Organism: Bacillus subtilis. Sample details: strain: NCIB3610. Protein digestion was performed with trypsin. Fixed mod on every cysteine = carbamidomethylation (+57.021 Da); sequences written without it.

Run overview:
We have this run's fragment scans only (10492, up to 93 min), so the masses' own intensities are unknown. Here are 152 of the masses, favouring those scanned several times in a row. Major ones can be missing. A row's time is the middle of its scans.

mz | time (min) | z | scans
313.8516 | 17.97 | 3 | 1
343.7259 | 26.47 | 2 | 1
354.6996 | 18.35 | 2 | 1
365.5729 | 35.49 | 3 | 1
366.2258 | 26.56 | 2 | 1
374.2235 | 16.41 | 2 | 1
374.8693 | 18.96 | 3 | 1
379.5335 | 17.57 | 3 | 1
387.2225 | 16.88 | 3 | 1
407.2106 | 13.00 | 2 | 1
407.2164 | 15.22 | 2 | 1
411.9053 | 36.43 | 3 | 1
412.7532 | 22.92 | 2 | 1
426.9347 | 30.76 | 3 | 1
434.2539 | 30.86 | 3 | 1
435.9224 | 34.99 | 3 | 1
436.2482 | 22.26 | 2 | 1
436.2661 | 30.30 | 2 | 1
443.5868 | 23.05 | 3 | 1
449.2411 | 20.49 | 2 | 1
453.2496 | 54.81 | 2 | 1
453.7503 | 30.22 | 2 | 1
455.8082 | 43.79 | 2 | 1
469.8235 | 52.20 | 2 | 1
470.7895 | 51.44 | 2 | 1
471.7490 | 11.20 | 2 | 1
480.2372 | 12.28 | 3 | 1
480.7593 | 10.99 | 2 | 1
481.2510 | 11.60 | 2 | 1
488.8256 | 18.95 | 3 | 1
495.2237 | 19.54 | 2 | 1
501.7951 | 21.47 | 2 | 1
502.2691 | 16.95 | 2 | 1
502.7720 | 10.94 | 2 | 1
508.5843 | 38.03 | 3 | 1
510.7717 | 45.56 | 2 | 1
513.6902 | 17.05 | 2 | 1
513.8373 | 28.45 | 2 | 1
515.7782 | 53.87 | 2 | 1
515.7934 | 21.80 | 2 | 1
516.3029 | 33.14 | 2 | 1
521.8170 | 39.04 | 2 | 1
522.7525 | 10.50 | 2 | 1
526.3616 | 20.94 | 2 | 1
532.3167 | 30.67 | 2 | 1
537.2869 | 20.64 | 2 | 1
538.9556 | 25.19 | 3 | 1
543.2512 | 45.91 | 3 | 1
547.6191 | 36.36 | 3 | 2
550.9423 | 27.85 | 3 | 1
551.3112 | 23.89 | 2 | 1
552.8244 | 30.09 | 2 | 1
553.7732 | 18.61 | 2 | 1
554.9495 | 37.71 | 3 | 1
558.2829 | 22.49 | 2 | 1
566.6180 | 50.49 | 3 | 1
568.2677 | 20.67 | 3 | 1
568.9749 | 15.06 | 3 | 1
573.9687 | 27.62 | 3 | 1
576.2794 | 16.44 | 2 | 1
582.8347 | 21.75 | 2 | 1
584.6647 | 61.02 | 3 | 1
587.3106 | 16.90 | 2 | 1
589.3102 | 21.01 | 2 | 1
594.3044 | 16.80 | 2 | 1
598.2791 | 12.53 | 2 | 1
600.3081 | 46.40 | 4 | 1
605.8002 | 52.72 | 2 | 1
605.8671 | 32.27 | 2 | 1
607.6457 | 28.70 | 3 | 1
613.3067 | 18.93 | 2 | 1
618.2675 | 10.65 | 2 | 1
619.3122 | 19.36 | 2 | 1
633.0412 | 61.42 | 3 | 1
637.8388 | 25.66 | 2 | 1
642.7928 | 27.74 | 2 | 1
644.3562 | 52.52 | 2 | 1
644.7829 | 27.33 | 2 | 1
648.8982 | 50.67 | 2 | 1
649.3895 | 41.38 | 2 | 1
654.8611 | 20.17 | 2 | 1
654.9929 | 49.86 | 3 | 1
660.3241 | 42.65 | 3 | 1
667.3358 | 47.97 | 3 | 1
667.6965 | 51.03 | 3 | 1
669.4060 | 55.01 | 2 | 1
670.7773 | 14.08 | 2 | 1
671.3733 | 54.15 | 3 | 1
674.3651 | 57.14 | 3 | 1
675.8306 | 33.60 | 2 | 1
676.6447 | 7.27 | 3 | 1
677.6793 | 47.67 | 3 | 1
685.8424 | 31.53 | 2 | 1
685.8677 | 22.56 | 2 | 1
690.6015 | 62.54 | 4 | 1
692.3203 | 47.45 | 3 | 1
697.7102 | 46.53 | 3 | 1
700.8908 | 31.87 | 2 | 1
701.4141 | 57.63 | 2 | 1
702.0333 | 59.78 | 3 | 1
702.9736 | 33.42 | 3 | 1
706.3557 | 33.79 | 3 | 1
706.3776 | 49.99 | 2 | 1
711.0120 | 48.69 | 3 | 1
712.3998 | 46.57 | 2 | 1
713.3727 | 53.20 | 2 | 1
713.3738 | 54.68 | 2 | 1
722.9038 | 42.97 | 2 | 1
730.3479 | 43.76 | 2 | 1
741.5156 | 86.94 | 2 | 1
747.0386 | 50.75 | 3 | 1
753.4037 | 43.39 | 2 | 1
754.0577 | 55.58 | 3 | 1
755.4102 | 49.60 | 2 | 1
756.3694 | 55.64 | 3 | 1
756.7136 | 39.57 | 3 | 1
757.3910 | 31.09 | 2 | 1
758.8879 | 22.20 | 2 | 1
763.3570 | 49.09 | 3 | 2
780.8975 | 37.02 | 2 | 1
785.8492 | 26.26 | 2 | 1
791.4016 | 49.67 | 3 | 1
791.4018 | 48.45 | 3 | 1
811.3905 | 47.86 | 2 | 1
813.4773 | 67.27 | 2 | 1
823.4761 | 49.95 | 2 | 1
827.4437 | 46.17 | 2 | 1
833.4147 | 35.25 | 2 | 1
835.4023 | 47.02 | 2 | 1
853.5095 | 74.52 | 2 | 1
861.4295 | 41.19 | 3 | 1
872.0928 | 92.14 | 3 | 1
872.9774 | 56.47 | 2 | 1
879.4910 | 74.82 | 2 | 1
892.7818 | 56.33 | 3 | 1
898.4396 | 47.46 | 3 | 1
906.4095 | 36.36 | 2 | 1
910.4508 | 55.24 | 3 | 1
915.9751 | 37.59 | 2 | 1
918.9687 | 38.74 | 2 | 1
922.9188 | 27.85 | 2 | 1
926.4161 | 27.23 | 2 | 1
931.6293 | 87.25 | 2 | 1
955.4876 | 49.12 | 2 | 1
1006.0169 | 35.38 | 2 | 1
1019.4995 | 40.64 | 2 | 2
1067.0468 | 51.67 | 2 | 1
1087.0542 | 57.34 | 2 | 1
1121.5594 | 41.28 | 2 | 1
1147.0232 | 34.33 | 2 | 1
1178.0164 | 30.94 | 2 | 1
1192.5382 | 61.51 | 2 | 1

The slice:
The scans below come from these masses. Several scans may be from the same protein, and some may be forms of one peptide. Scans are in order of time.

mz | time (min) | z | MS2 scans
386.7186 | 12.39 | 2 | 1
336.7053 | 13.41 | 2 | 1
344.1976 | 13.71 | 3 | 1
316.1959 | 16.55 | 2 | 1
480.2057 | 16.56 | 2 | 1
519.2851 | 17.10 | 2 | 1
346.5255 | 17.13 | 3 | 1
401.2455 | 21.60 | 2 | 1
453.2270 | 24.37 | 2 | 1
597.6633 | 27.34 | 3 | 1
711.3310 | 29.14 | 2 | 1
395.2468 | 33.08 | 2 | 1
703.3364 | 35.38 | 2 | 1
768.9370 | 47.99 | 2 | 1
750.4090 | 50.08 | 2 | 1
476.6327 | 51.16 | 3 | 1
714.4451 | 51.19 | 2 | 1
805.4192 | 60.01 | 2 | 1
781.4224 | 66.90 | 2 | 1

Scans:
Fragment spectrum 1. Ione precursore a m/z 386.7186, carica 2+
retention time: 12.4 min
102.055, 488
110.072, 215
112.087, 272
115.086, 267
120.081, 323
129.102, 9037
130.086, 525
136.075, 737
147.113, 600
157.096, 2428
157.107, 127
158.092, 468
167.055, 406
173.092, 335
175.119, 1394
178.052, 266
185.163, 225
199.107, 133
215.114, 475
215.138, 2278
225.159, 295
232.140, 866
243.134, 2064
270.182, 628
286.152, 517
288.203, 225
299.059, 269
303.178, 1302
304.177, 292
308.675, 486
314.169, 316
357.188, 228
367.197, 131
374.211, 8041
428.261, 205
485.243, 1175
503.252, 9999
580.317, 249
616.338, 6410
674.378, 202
Fragment ions: {"y1 +R": 175.119, "y2 +G": 232.140, "y3 +A": 303.178, "y4 +A": 374.211, "y5 +E": 503.252, "y6 +I": 616.338, "y6 2+": 308.675, "b2 +GV": 157.096, "b3 +I": 270.182, "y1-H2O": 157.107, "y1-NH3": 158.092, "y2-NH3": 215.114, "y3-NH3": 286.152, "y4-NH3": 357.188, "y5-H2O": 485.243, "b7-H2O": 580.317, "a2": 129.102, "internal IE-CO": 215.138, "internal IE": 243.134, "internal IEA": 314.169, "imm E": 102.055, "imm R-NH3": 112.087}
Top hit: GVIEAAGR
Probability correct: 99%

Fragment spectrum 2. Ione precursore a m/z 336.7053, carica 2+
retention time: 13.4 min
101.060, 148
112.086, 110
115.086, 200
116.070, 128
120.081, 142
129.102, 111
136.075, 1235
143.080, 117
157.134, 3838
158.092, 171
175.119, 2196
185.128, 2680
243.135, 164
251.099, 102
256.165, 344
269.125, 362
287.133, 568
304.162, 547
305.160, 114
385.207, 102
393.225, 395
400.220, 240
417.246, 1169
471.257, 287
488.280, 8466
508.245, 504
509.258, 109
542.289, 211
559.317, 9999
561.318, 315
Fragment ions: {"y6": 559.317, "y1-H2O": 129.102, "y6-NH3": 542.289}
Top hit: LVNAAGK
Probability correct: 60%

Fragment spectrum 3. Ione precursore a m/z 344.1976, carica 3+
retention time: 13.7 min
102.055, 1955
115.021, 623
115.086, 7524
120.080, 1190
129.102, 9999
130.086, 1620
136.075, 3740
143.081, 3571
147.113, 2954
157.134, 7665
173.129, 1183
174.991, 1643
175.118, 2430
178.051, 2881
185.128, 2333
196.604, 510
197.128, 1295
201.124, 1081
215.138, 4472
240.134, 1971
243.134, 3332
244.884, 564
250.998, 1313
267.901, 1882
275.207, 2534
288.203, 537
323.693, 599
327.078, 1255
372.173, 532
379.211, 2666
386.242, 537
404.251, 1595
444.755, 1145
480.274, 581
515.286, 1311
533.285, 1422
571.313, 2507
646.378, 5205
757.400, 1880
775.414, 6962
Fragment ions: {"y1 +K": 147.113, "y2 +K": 275.207, "y3 +E": 404.251, "y4 +E": 533.285, "y5 +L": 646.378, "y5 2+": 323.693, "y6 +E": 775.414, "y7 2+ +I": 444.755, "y8 2+ +A": 480.274, "b2 +AA": 143.081, "y1-H2O": 129.102, "y1-NH3": 130.086, "y3-H2O": 386.242, "y4-H2O": 515.286, "y6-H2O": 757.400, "y6-H2O 2+": 379.211, "a2": 115.086, "internal AI-CO": 157.134, "internal AI": 185.128, "internal IE-CO": 215.138, "internal IE": 243.134, "imm E": 102.055}
Top hit: AAIELEEKK
Probability correct: 99%

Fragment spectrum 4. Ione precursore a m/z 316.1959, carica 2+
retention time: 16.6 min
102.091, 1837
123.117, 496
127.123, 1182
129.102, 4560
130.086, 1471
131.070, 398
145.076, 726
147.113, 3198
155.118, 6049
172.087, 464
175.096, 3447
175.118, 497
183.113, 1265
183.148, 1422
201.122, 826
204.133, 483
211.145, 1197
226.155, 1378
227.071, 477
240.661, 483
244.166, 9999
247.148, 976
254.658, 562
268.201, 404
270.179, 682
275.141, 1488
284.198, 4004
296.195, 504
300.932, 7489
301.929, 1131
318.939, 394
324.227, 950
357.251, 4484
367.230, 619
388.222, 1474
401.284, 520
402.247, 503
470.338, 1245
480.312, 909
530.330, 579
Fragment ions: no ion series assigned
Top hit: no peptide assigned

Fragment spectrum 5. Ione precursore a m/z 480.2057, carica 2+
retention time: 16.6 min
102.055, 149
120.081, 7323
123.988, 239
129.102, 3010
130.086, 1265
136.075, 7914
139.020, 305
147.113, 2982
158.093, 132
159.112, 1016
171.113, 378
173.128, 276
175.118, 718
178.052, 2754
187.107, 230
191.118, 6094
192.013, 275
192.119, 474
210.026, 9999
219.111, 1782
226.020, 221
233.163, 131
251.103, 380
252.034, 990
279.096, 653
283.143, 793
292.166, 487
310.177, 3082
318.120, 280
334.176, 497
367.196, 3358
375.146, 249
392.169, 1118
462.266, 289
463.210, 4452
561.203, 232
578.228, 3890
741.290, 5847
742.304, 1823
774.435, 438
Fragment ions: {"y1 +R": 175.118, "y3 +GC": 392.169, "y4 +A": 463.210, "y5 +D": 578.228, "y6 +Y": 741.290, "b2 +AF": 219.111, "y1-NH3": 158.093, "y2-NH3": 318.120, "y3-NH3": 375.146, "y5-NH3": 561.203, "a2": 191.118, "internal YD-CO": 251.103, "internal YD": 279.096, "imm F": 120.081, "imm Y": 136.075, "a2 M+1": 192.119}
Top hit: AFYDAGCR
Probability correct: 99%

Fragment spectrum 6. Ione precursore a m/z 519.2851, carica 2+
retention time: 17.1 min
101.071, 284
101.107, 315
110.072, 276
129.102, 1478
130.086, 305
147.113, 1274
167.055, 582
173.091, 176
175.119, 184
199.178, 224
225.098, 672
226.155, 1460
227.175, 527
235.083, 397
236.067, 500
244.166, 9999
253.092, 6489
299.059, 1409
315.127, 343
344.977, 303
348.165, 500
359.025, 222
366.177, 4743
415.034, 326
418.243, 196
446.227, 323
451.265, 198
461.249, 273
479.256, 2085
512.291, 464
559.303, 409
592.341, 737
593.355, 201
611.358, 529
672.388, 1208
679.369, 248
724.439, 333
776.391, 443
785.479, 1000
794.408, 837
Fragment ions: {"y1 +K": 147.113, "y2 +P": 244.166, "y4 +SD": 446.227, "y5 +I": 559.303, "y6 +I": 672.388, "y7 +I": 785.479, "b2 +DH": 253.092, "b3 +I": 366.177, "b4 +I": 479.256, "b5 +I": 592.341, "b6 +S": 679.369, "b7 +D": 794.408, "y1-H2O": 129.102, "y1-NH3": 130.086, "y2-H2O": 226.155, "b2-H2O": 235.083, "b3-H2O": 348.165, "b4-H2O": 461.249, "b7-H2O": 776.391, "a2": 225.098, "a4": 451.265, "internal II": 227.175, "imm K": 101.107, "imm H": 110.072}
Top hit: DHIIISDPK
Probability correct: 99%

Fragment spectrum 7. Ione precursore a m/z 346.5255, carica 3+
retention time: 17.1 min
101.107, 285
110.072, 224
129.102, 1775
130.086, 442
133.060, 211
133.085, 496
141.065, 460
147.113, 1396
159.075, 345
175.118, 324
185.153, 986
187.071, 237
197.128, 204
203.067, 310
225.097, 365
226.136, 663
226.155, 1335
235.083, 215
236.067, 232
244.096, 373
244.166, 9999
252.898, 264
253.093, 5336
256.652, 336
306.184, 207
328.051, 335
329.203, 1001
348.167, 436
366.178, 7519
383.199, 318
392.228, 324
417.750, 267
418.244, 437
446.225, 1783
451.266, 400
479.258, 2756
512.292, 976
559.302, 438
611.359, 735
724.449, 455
The same neutral mass as scan 6, in a different charge state and at about the same time. Recurring here: that scan's b2, b3, b4, y1, y2 and y4.
Fragment ions: {"y1 +K": 147.113, "y2 +P": 244.166, "y4 +SD": 446.225, "b2 +DH": 253.093, "b3 +I": 366.178, "b4 +I": 479.258, "y1-H2O": 129.102, "y1-NH3": 130.086, "y2-H2O": 226.155, "b2-H2O": 235.083, "b3-H2O": 348.167, "a2": 225.097, "a4": 451.266, "internal SD": 203.067, "imm K": 101.107, "imm H": 110.072}
Top hit: DHIIISDPK
Probability correct: 99%

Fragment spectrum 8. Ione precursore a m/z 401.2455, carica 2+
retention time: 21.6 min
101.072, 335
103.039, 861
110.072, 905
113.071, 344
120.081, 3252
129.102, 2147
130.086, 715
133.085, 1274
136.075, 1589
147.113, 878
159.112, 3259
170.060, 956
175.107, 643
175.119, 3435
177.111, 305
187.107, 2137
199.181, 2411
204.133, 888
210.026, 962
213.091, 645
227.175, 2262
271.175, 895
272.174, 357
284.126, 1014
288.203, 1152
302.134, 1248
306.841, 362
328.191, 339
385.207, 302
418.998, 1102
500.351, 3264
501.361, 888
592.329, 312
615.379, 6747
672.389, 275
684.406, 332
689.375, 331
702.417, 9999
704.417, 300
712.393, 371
Fragment ions: {"y1 +R": 175.119, "y2 +L": 288.203, "y4 +VI": 500.351, "y5 +D": 615.379, "y6 +S": 702.417, "b2 +VS": 187.107, "b3 +D": 302.134, "y2-NH3": 271.175, "y6-H2O": 684.406, "b3-H2O": 284.126, "a2": 159.112, "internal IL-CO": 199.181, "internal IL": 227.175}
Top hit: VSDVILR
Probability correct: 99%

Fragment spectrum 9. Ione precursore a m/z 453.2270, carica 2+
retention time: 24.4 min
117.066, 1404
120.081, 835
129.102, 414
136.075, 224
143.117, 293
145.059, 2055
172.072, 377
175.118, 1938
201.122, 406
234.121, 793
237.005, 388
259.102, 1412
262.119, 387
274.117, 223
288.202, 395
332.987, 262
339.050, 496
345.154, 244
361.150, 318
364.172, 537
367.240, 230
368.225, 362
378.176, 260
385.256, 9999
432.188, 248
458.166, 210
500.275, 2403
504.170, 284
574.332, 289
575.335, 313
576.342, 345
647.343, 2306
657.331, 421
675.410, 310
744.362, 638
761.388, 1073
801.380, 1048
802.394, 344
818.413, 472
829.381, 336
Fragment ions: {"y1 +R": 175.118, "y2 +L": 288.202, "y3 +P": 385.256, "y4 +D": 500.275, "y5 +F": 647.343, "y6 +N": 761.388, "y7 +G": 818.413, "b2 +SG": 145.059, "b3 +N": 259.102, "y3-H2O": 367.240, "y3-NH3": 368.225, "y6-NH3": 744.362, "y7-NH3": 801.380, "b5-NH3": 504.170, "a2": 117.066, "internal GN": 172.072, "internal NF-CO": 234.121, "internal NF": 262.119, "imm F": 120.081}
Top hit: SGNFDPLR
Probability correct: 99%

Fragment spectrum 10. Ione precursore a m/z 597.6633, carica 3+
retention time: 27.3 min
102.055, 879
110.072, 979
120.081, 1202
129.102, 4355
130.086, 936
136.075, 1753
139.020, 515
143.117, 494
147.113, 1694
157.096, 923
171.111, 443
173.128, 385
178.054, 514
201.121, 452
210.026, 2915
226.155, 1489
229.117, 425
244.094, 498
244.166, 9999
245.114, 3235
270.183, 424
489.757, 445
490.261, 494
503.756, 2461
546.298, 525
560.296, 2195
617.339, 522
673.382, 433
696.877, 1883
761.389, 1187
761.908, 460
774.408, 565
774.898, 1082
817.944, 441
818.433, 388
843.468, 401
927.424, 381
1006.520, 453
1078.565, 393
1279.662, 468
Relative to scan 6, the neutral mass is about 753.41 Da heavier. Recurring here: that scan's y1 and y2. Shifted by that mass: scan 6's b2 to 1006.520 (b10 here).
Fragment ions: {"y1 +K": 147.113, "y2 +P": 244.166, "y13 2+": 696.877, "y15 2+ +IE": 817.944, "b2 +GV": 157.096, "b3 +I": 270.183, "b10": 1006.520, "b10 2+": 503.756, "b11 2+ +I": 560.296, "b13 2+ +II": 673.382, "b15 2+ +SD": 774.408, "y1-NH3": 130.086, "y2-H2O": 226.155, "y11-NH3 2+": 617.339, "a2": 129.102, "imm E": 102.055, "imm H": 110.072}
Top hit: GVIEAAGRDHIIISDPK
Probability correct: 99%

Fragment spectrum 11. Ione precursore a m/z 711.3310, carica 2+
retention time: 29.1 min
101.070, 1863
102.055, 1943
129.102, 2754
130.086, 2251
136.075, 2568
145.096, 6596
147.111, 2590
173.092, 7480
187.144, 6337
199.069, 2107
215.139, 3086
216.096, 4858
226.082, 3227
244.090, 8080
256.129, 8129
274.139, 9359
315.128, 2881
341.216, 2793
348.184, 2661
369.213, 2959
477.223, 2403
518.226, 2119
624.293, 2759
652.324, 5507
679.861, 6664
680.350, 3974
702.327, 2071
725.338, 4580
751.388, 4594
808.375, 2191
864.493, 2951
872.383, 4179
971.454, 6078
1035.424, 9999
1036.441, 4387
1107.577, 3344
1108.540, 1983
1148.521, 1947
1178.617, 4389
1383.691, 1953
Fragment ions: {"y1 +K": 147.111, "y3 +NS": 348.184, "y4 +E": 477.223, "y5 +F": 624.293, "y6 +T": 725.338, "y7 +M(+15.99)": 872.383, "y8 +Y": 1035.424, "y8 2+": 518.226, "y9 +I": 1148.521, "b2 +TA": 173.092, "b3 +T": 274.139, "y1-H2O": 129.102, "y1-NH3": 130.086, "y7-CH4SO": 808.375, "b3-H2O": 256.129, "b4-H2O": 369.213, "a2": 145.096, "prec-H2O 2+": 702.327, "imm E": 102.055, "imm Y": 136.075}
Top hit: TATIYM(+15.99)TFENSK
Probability correct: 90%

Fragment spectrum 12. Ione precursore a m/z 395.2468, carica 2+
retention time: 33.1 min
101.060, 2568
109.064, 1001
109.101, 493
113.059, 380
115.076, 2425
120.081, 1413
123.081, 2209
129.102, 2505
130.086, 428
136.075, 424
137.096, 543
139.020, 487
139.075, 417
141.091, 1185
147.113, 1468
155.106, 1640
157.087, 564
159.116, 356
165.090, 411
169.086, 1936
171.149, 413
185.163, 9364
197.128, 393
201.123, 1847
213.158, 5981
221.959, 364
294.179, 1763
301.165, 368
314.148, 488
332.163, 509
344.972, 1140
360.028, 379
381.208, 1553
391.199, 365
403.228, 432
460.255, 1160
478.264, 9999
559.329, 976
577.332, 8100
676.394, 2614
Fragment ions: {"y1 +K": 147.113, "y2 +F": 294.179, "y3 +S": 381.208, "y4 +P": 478.264, "y5 +V": 577.332, "y6 +V": 676.394, "b2 +IV": 213.158, "y1-H2O": 129.102, "y1-NH3": 130.086, "y4-H2O": 460.255, "a2": 185.163, "internal VP": 197.128, "imm F": 120.081}
Top hit: IVVPSFK
Probability correct: 99%

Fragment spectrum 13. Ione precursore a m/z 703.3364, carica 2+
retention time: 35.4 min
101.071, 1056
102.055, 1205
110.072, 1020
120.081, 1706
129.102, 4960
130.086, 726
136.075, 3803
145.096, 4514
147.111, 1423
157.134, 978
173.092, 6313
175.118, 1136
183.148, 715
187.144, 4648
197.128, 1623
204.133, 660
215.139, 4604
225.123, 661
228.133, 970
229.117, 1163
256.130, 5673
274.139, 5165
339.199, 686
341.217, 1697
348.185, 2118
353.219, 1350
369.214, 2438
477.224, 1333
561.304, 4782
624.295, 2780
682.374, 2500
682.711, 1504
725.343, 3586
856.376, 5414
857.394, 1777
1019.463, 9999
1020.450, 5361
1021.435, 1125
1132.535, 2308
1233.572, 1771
Relative to scan 11, the neutral mass is about 15.99 Da lighter. The peaks in common include that scan's b2, b3, y1, y3, y4, y5 and y6. Moved by the same mass: scan 11's y7 to 856.376, y9 to 1132.535.
Fragment ions: {"y1 +K": 147.111, "y3 +NS": 348.185, "y4 +E": 477.224, "y5 +F": 624.295, "y6 +T": 725.343, "y7 +M": 856.376, "y8 +Y": 1019.463, "y9 +I": 1132.535, "y10 +T": 1233.572, "b2 +TA": 173.092, "b3 +T": 274.139, "y1-H2O": 129.102, "y1-NH3": 130.086, "b3-H2O": 256.130, "b4-H2O": 369.214, "a2": 145.096, "internal TI-CO": 187.144, "internal TI-H2O": 197.128, "internal TI": 215.139, "imm E": 102.055, "imm F": 120.081, "imm Y": 136.075}
Top hit: TATIYMTFENSK
Probability correct: 99%

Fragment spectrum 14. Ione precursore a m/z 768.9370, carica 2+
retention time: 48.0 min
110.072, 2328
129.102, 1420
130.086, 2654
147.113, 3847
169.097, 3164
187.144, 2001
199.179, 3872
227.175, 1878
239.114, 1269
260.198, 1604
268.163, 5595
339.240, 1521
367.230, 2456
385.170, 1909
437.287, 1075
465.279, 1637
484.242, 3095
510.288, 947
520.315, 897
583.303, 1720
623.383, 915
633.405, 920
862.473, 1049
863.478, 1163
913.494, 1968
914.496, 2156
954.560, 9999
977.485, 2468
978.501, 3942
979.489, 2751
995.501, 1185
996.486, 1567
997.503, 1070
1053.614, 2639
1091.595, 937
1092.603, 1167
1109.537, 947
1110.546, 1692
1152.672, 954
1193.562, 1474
Fragment ions: {"y1 +K": 147.113, "y9": 954.560, "y10 +V": 1053.614, "b4": 385.170, "b5 +V": 484.242, "b6 +V": 583.303, "b11": 1092.603, "y1-H2O": 129.102, "y1-NH3": 130.086, "internal PAV": 268.163, "internal PAVV": 367.230, "internal PAVIE": 510.288}
Top hit: TDPAVVPAVIEIANK
Probability correct: 90%

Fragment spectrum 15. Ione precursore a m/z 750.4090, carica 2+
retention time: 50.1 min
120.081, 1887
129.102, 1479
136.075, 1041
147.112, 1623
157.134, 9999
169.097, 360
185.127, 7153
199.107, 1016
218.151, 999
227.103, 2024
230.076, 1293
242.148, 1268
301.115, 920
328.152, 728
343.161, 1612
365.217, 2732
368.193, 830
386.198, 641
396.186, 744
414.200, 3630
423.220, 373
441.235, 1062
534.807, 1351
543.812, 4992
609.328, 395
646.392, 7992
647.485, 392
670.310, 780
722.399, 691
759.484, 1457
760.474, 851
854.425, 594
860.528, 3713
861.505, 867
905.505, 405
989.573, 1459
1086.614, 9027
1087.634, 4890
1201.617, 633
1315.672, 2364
Fragment ions: {"y1 +K": 147.112, "y2 +A": 218.151, "y3 +F": 365.217, "y6 +PAI": 646.392, "y7 +L": 759.484, "y8 +T": 860.528, "y9 +E": 989.573, "y10 +P": 1086.614, "y10 2+": 543.812, "y13 +GGD": 1315.672, "b2 +AL": 185.127, "b3 +G": 242.148, "b5 +GD": 414.200, "b9": 854.425, "y1-H2O": 129.102, "y10-H2O 2+": 534.807, "b5-H2O": 396.186, "a2": 157.134, "internal PA": 169.097, "internal PE-CO": 199.107, "internal PE": 227.103, "internal GGD": 230.076, "internal PET": 328.152, "internal LGGD": 343.161, "internal PETL": 441.235, "imm F": 120.081}
Top hit: ALGGDPETLPAIFAK
Probability correct: 99%

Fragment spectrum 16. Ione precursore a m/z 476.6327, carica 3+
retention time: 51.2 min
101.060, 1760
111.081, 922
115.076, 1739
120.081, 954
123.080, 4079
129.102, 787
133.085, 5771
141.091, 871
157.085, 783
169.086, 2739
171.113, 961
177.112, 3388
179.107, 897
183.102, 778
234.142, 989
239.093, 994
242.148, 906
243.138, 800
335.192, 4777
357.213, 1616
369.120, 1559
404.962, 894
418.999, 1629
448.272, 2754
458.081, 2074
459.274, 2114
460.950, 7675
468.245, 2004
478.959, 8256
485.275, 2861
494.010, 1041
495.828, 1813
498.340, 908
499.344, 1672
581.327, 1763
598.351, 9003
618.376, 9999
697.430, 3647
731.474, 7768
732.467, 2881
Fragment ions: {"y2 +SK": 234.142, "y3 +T": 335.192, "y4 +I": 448.272, "y6 +GL": 618.376, "y7 +L": 731.474, "b3 +KDL": 357.213, "b3 2+": 179.107, "b4 +Q": 485.275, "b4 2+": 243.138, "b5 +I": 598.351, "b6 +V": 697.430, "y1-H2O": 129.102, "b4-NH3": 468.245, "b5-NH3": 581.327, "internal LG": 171.113, "internal LQ": 242.148}
Top hit: KDLQIVLGLITSK
Probability correct: 99%

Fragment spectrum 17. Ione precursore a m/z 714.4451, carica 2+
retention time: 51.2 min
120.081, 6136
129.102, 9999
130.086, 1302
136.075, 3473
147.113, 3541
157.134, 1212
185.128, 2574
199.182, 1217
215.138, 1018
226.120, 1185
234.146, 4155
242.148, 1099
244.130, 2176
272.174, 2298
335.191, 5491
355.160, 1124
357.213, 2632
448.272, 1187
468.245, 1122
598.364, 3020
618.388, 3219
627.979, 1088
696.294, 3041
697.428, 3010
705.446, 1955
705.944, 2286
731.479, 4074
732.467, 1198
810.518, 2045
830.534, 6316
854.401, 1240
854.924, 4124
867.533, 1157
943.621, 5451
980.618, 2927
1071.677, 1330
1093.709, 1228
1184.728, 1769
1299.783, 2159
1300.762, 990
Same neutral mass as scan 16, at another charge and at about the same time. The peaks in common include scan 16's b3, b5, b6, y2, y3, y4, y6 and y7.
Fragment ions: {"y1 +K": 147.113, "y2 +S": 234.146, "y3 +T": 335.191, "y4 +I": 448.272, "y6 +GL": 618.388, "y7 +L": 731.479, "y8 +V": 830.534, "y9 +I": 943.621, "y10 +Q": 1071.677, "y12 +DL": 1299.783, "b2 +KD": 244.130, "b3 +L": 357.213, "b5 +QI": 598.364, "b6 +V": 697.428, "b7 +L": 810.518, "b8 +G": 867.533, "b9 +L": 980.618, "b10 +I": 1093.709, "y1-H2O": 129.102, "y1-NH3": 130.086, "b2-H2O": 226.120, "b4-NH3": 468.245, "prec-H2O 2+": 705.446, "prec-NH3 2+": 705.944, "internal IT": 215.138, "internal LQ": 242.148}
Top hit: KDLQIVLGLITSK
Probability correct: 99%

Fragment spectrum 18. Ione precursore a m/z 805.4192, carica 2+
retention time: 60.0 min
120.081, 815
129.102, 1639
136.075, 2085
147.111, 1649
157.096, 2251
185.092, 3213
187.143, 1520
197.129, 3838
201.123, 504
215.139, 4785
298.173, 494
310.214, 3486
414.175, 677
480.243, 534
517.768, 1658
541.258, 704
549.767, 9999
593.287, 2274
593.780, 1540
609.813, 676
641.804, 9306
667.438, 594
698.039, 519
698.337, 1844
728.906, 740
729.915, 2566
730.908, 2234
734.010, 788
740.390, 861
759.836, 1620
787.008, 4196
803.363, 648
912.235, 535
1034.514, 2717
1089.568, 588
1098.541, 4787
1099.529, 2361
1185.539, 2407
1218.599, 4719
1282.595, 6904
Fragment ions: {"y1 +K": 147.111, "y4 +FGE": 480.243, "y6 +LF": 740.390, "y9 +PNM(+15.99)": 1098.541, "y9 2+": 549.767, "y10 +S": 1185.539, "y10 2+": 593.287, "y11 +P": 1282.595, "y11 2+": 641.804, "y12 2+ +I": 698.337, "b2 +LT": 215.139, "y1-H2O": 129.102, "y9-CH4SO 2+": 517.768, "y9-NH3 2+": 541.258, "y11-CH4SO": 1218.599, "b2-H2O": 197.129, "b3-H2O": 310.214, "a2": 187.143, "internal PS-CO": 157.096, "internal PS": 185.092, "internal IPS": 298.173, "imm F": 120.081}
Top hit: LTIPSPNM(+15.99)LFFGEK
Probability correct: 99%

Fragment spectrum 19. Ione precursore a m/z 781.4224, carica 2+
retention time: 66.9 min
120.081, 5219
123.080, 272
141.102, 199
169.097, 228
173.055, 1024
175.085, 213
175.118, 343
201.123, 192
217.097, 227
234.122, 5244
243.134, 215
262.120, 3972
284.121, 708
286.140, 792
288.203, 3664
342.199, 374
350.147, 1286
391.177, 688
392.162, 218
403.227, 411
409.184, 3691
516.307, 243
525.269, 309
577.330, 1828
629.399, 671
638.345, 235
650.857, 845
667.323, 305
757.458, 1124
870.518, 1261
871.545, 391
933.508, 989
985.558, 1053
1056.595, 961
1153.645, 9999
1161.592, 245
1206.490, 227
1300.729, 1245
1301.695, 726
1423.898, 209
Fragment ions: {"y1 +R": 175.118, "y2 +L": 288.203, "y3 +D": 403.227, "y4 +I": 516.307, "y5 +L": 629.399, "y6 +Q": 757.458, "y8 +DL": 985.558, "y9 +A": 1056.595, "y10 +P": 1153.645, "y10 2+": 577.330, "y11 +F": 1300.729, "y11 2+": 650.857, "b2 +NF": 262.120, "b3 +F": 409.184, "b3-H2O": 391.177, "b3-NH3": 392.162, "a2": 234.122, "internal PA-CO": 141.102, "internal PA": 169.097, "internal PAD": 284.121, "internal LID": 342.199, "internal PADLQL": 638.345, "imm F": 120.081}
Top hit: NFFPADLQLIDLR
Probability correct: 99%

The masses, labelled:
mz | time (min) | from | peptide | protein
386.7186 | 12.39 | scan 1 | GVIEAAGR | gerQ
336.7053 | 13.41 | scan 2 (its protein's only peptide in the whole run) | LVNAAGK (uncertain) | yhzD, if the peptide is right (rests on one peptide)
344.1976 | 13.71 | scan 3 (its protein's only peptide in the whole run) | AAIELEEKK | yorD (rests on one peptide)
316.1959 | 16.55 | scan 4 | unlabelled | -
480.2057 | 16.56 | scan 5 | AFYDAGCR | yxjH
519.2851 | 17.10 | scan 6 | DHIIISDPK | gerQ
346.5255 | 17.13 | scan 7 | DHIIISDPK | gerQ
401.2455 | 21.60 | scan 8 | VSDVILR | cotR
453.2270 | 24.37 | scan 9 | SGNFDPLR | yxjH
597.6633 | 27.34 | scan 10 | GVIEAAGRDHIIISDPK | gerQ
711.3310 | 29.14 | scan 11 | TATIYM(+15.99)TFENSK | gerQ
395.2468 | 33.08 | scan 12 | IVVPSFK | cotR
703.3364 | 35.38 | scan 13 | TATIYMTFENSK | gerQ
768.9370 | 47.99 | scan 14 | TDPAVVPAVIEIANK | cotR
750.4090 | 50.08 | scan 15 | ALGGDPETLPAIFAK | yxjH
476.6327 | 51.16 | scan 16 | KDLQIVLGLITSK | yxjH
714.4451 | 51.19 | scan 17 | KDLQIVLGLITSK | yxjH
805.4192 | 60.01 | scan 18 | LTIPSPNM(+15.99)LFFGEK | yxjH
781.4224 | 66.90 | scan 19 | NFFPADLQLIDLR | cotR

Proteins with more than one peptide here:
- Scans 1, 6, 7, 10, 11 and 13: 4 peptides of Spore coat protein GerQ (gerQ, P39620). These scans cover residues 110-121 and 130-146 of its 181 residues.
- Scans 5, 9, 15, 16, 17 and 18: 5 peptides of Uncharacterized protein YxjH (yxjH, P42319). These scans cover residues 147-160, 186-193, 216-230, 289-296 and 301-313 of its 377 residues.
- Scans 8, 12, 14 and 19: 4 peptides of Putative sporulation hydrolase CotR (cotR, O06996). These scans cover residues 99-111, 114-120, 147-153 and 289-303 of its 320 residues.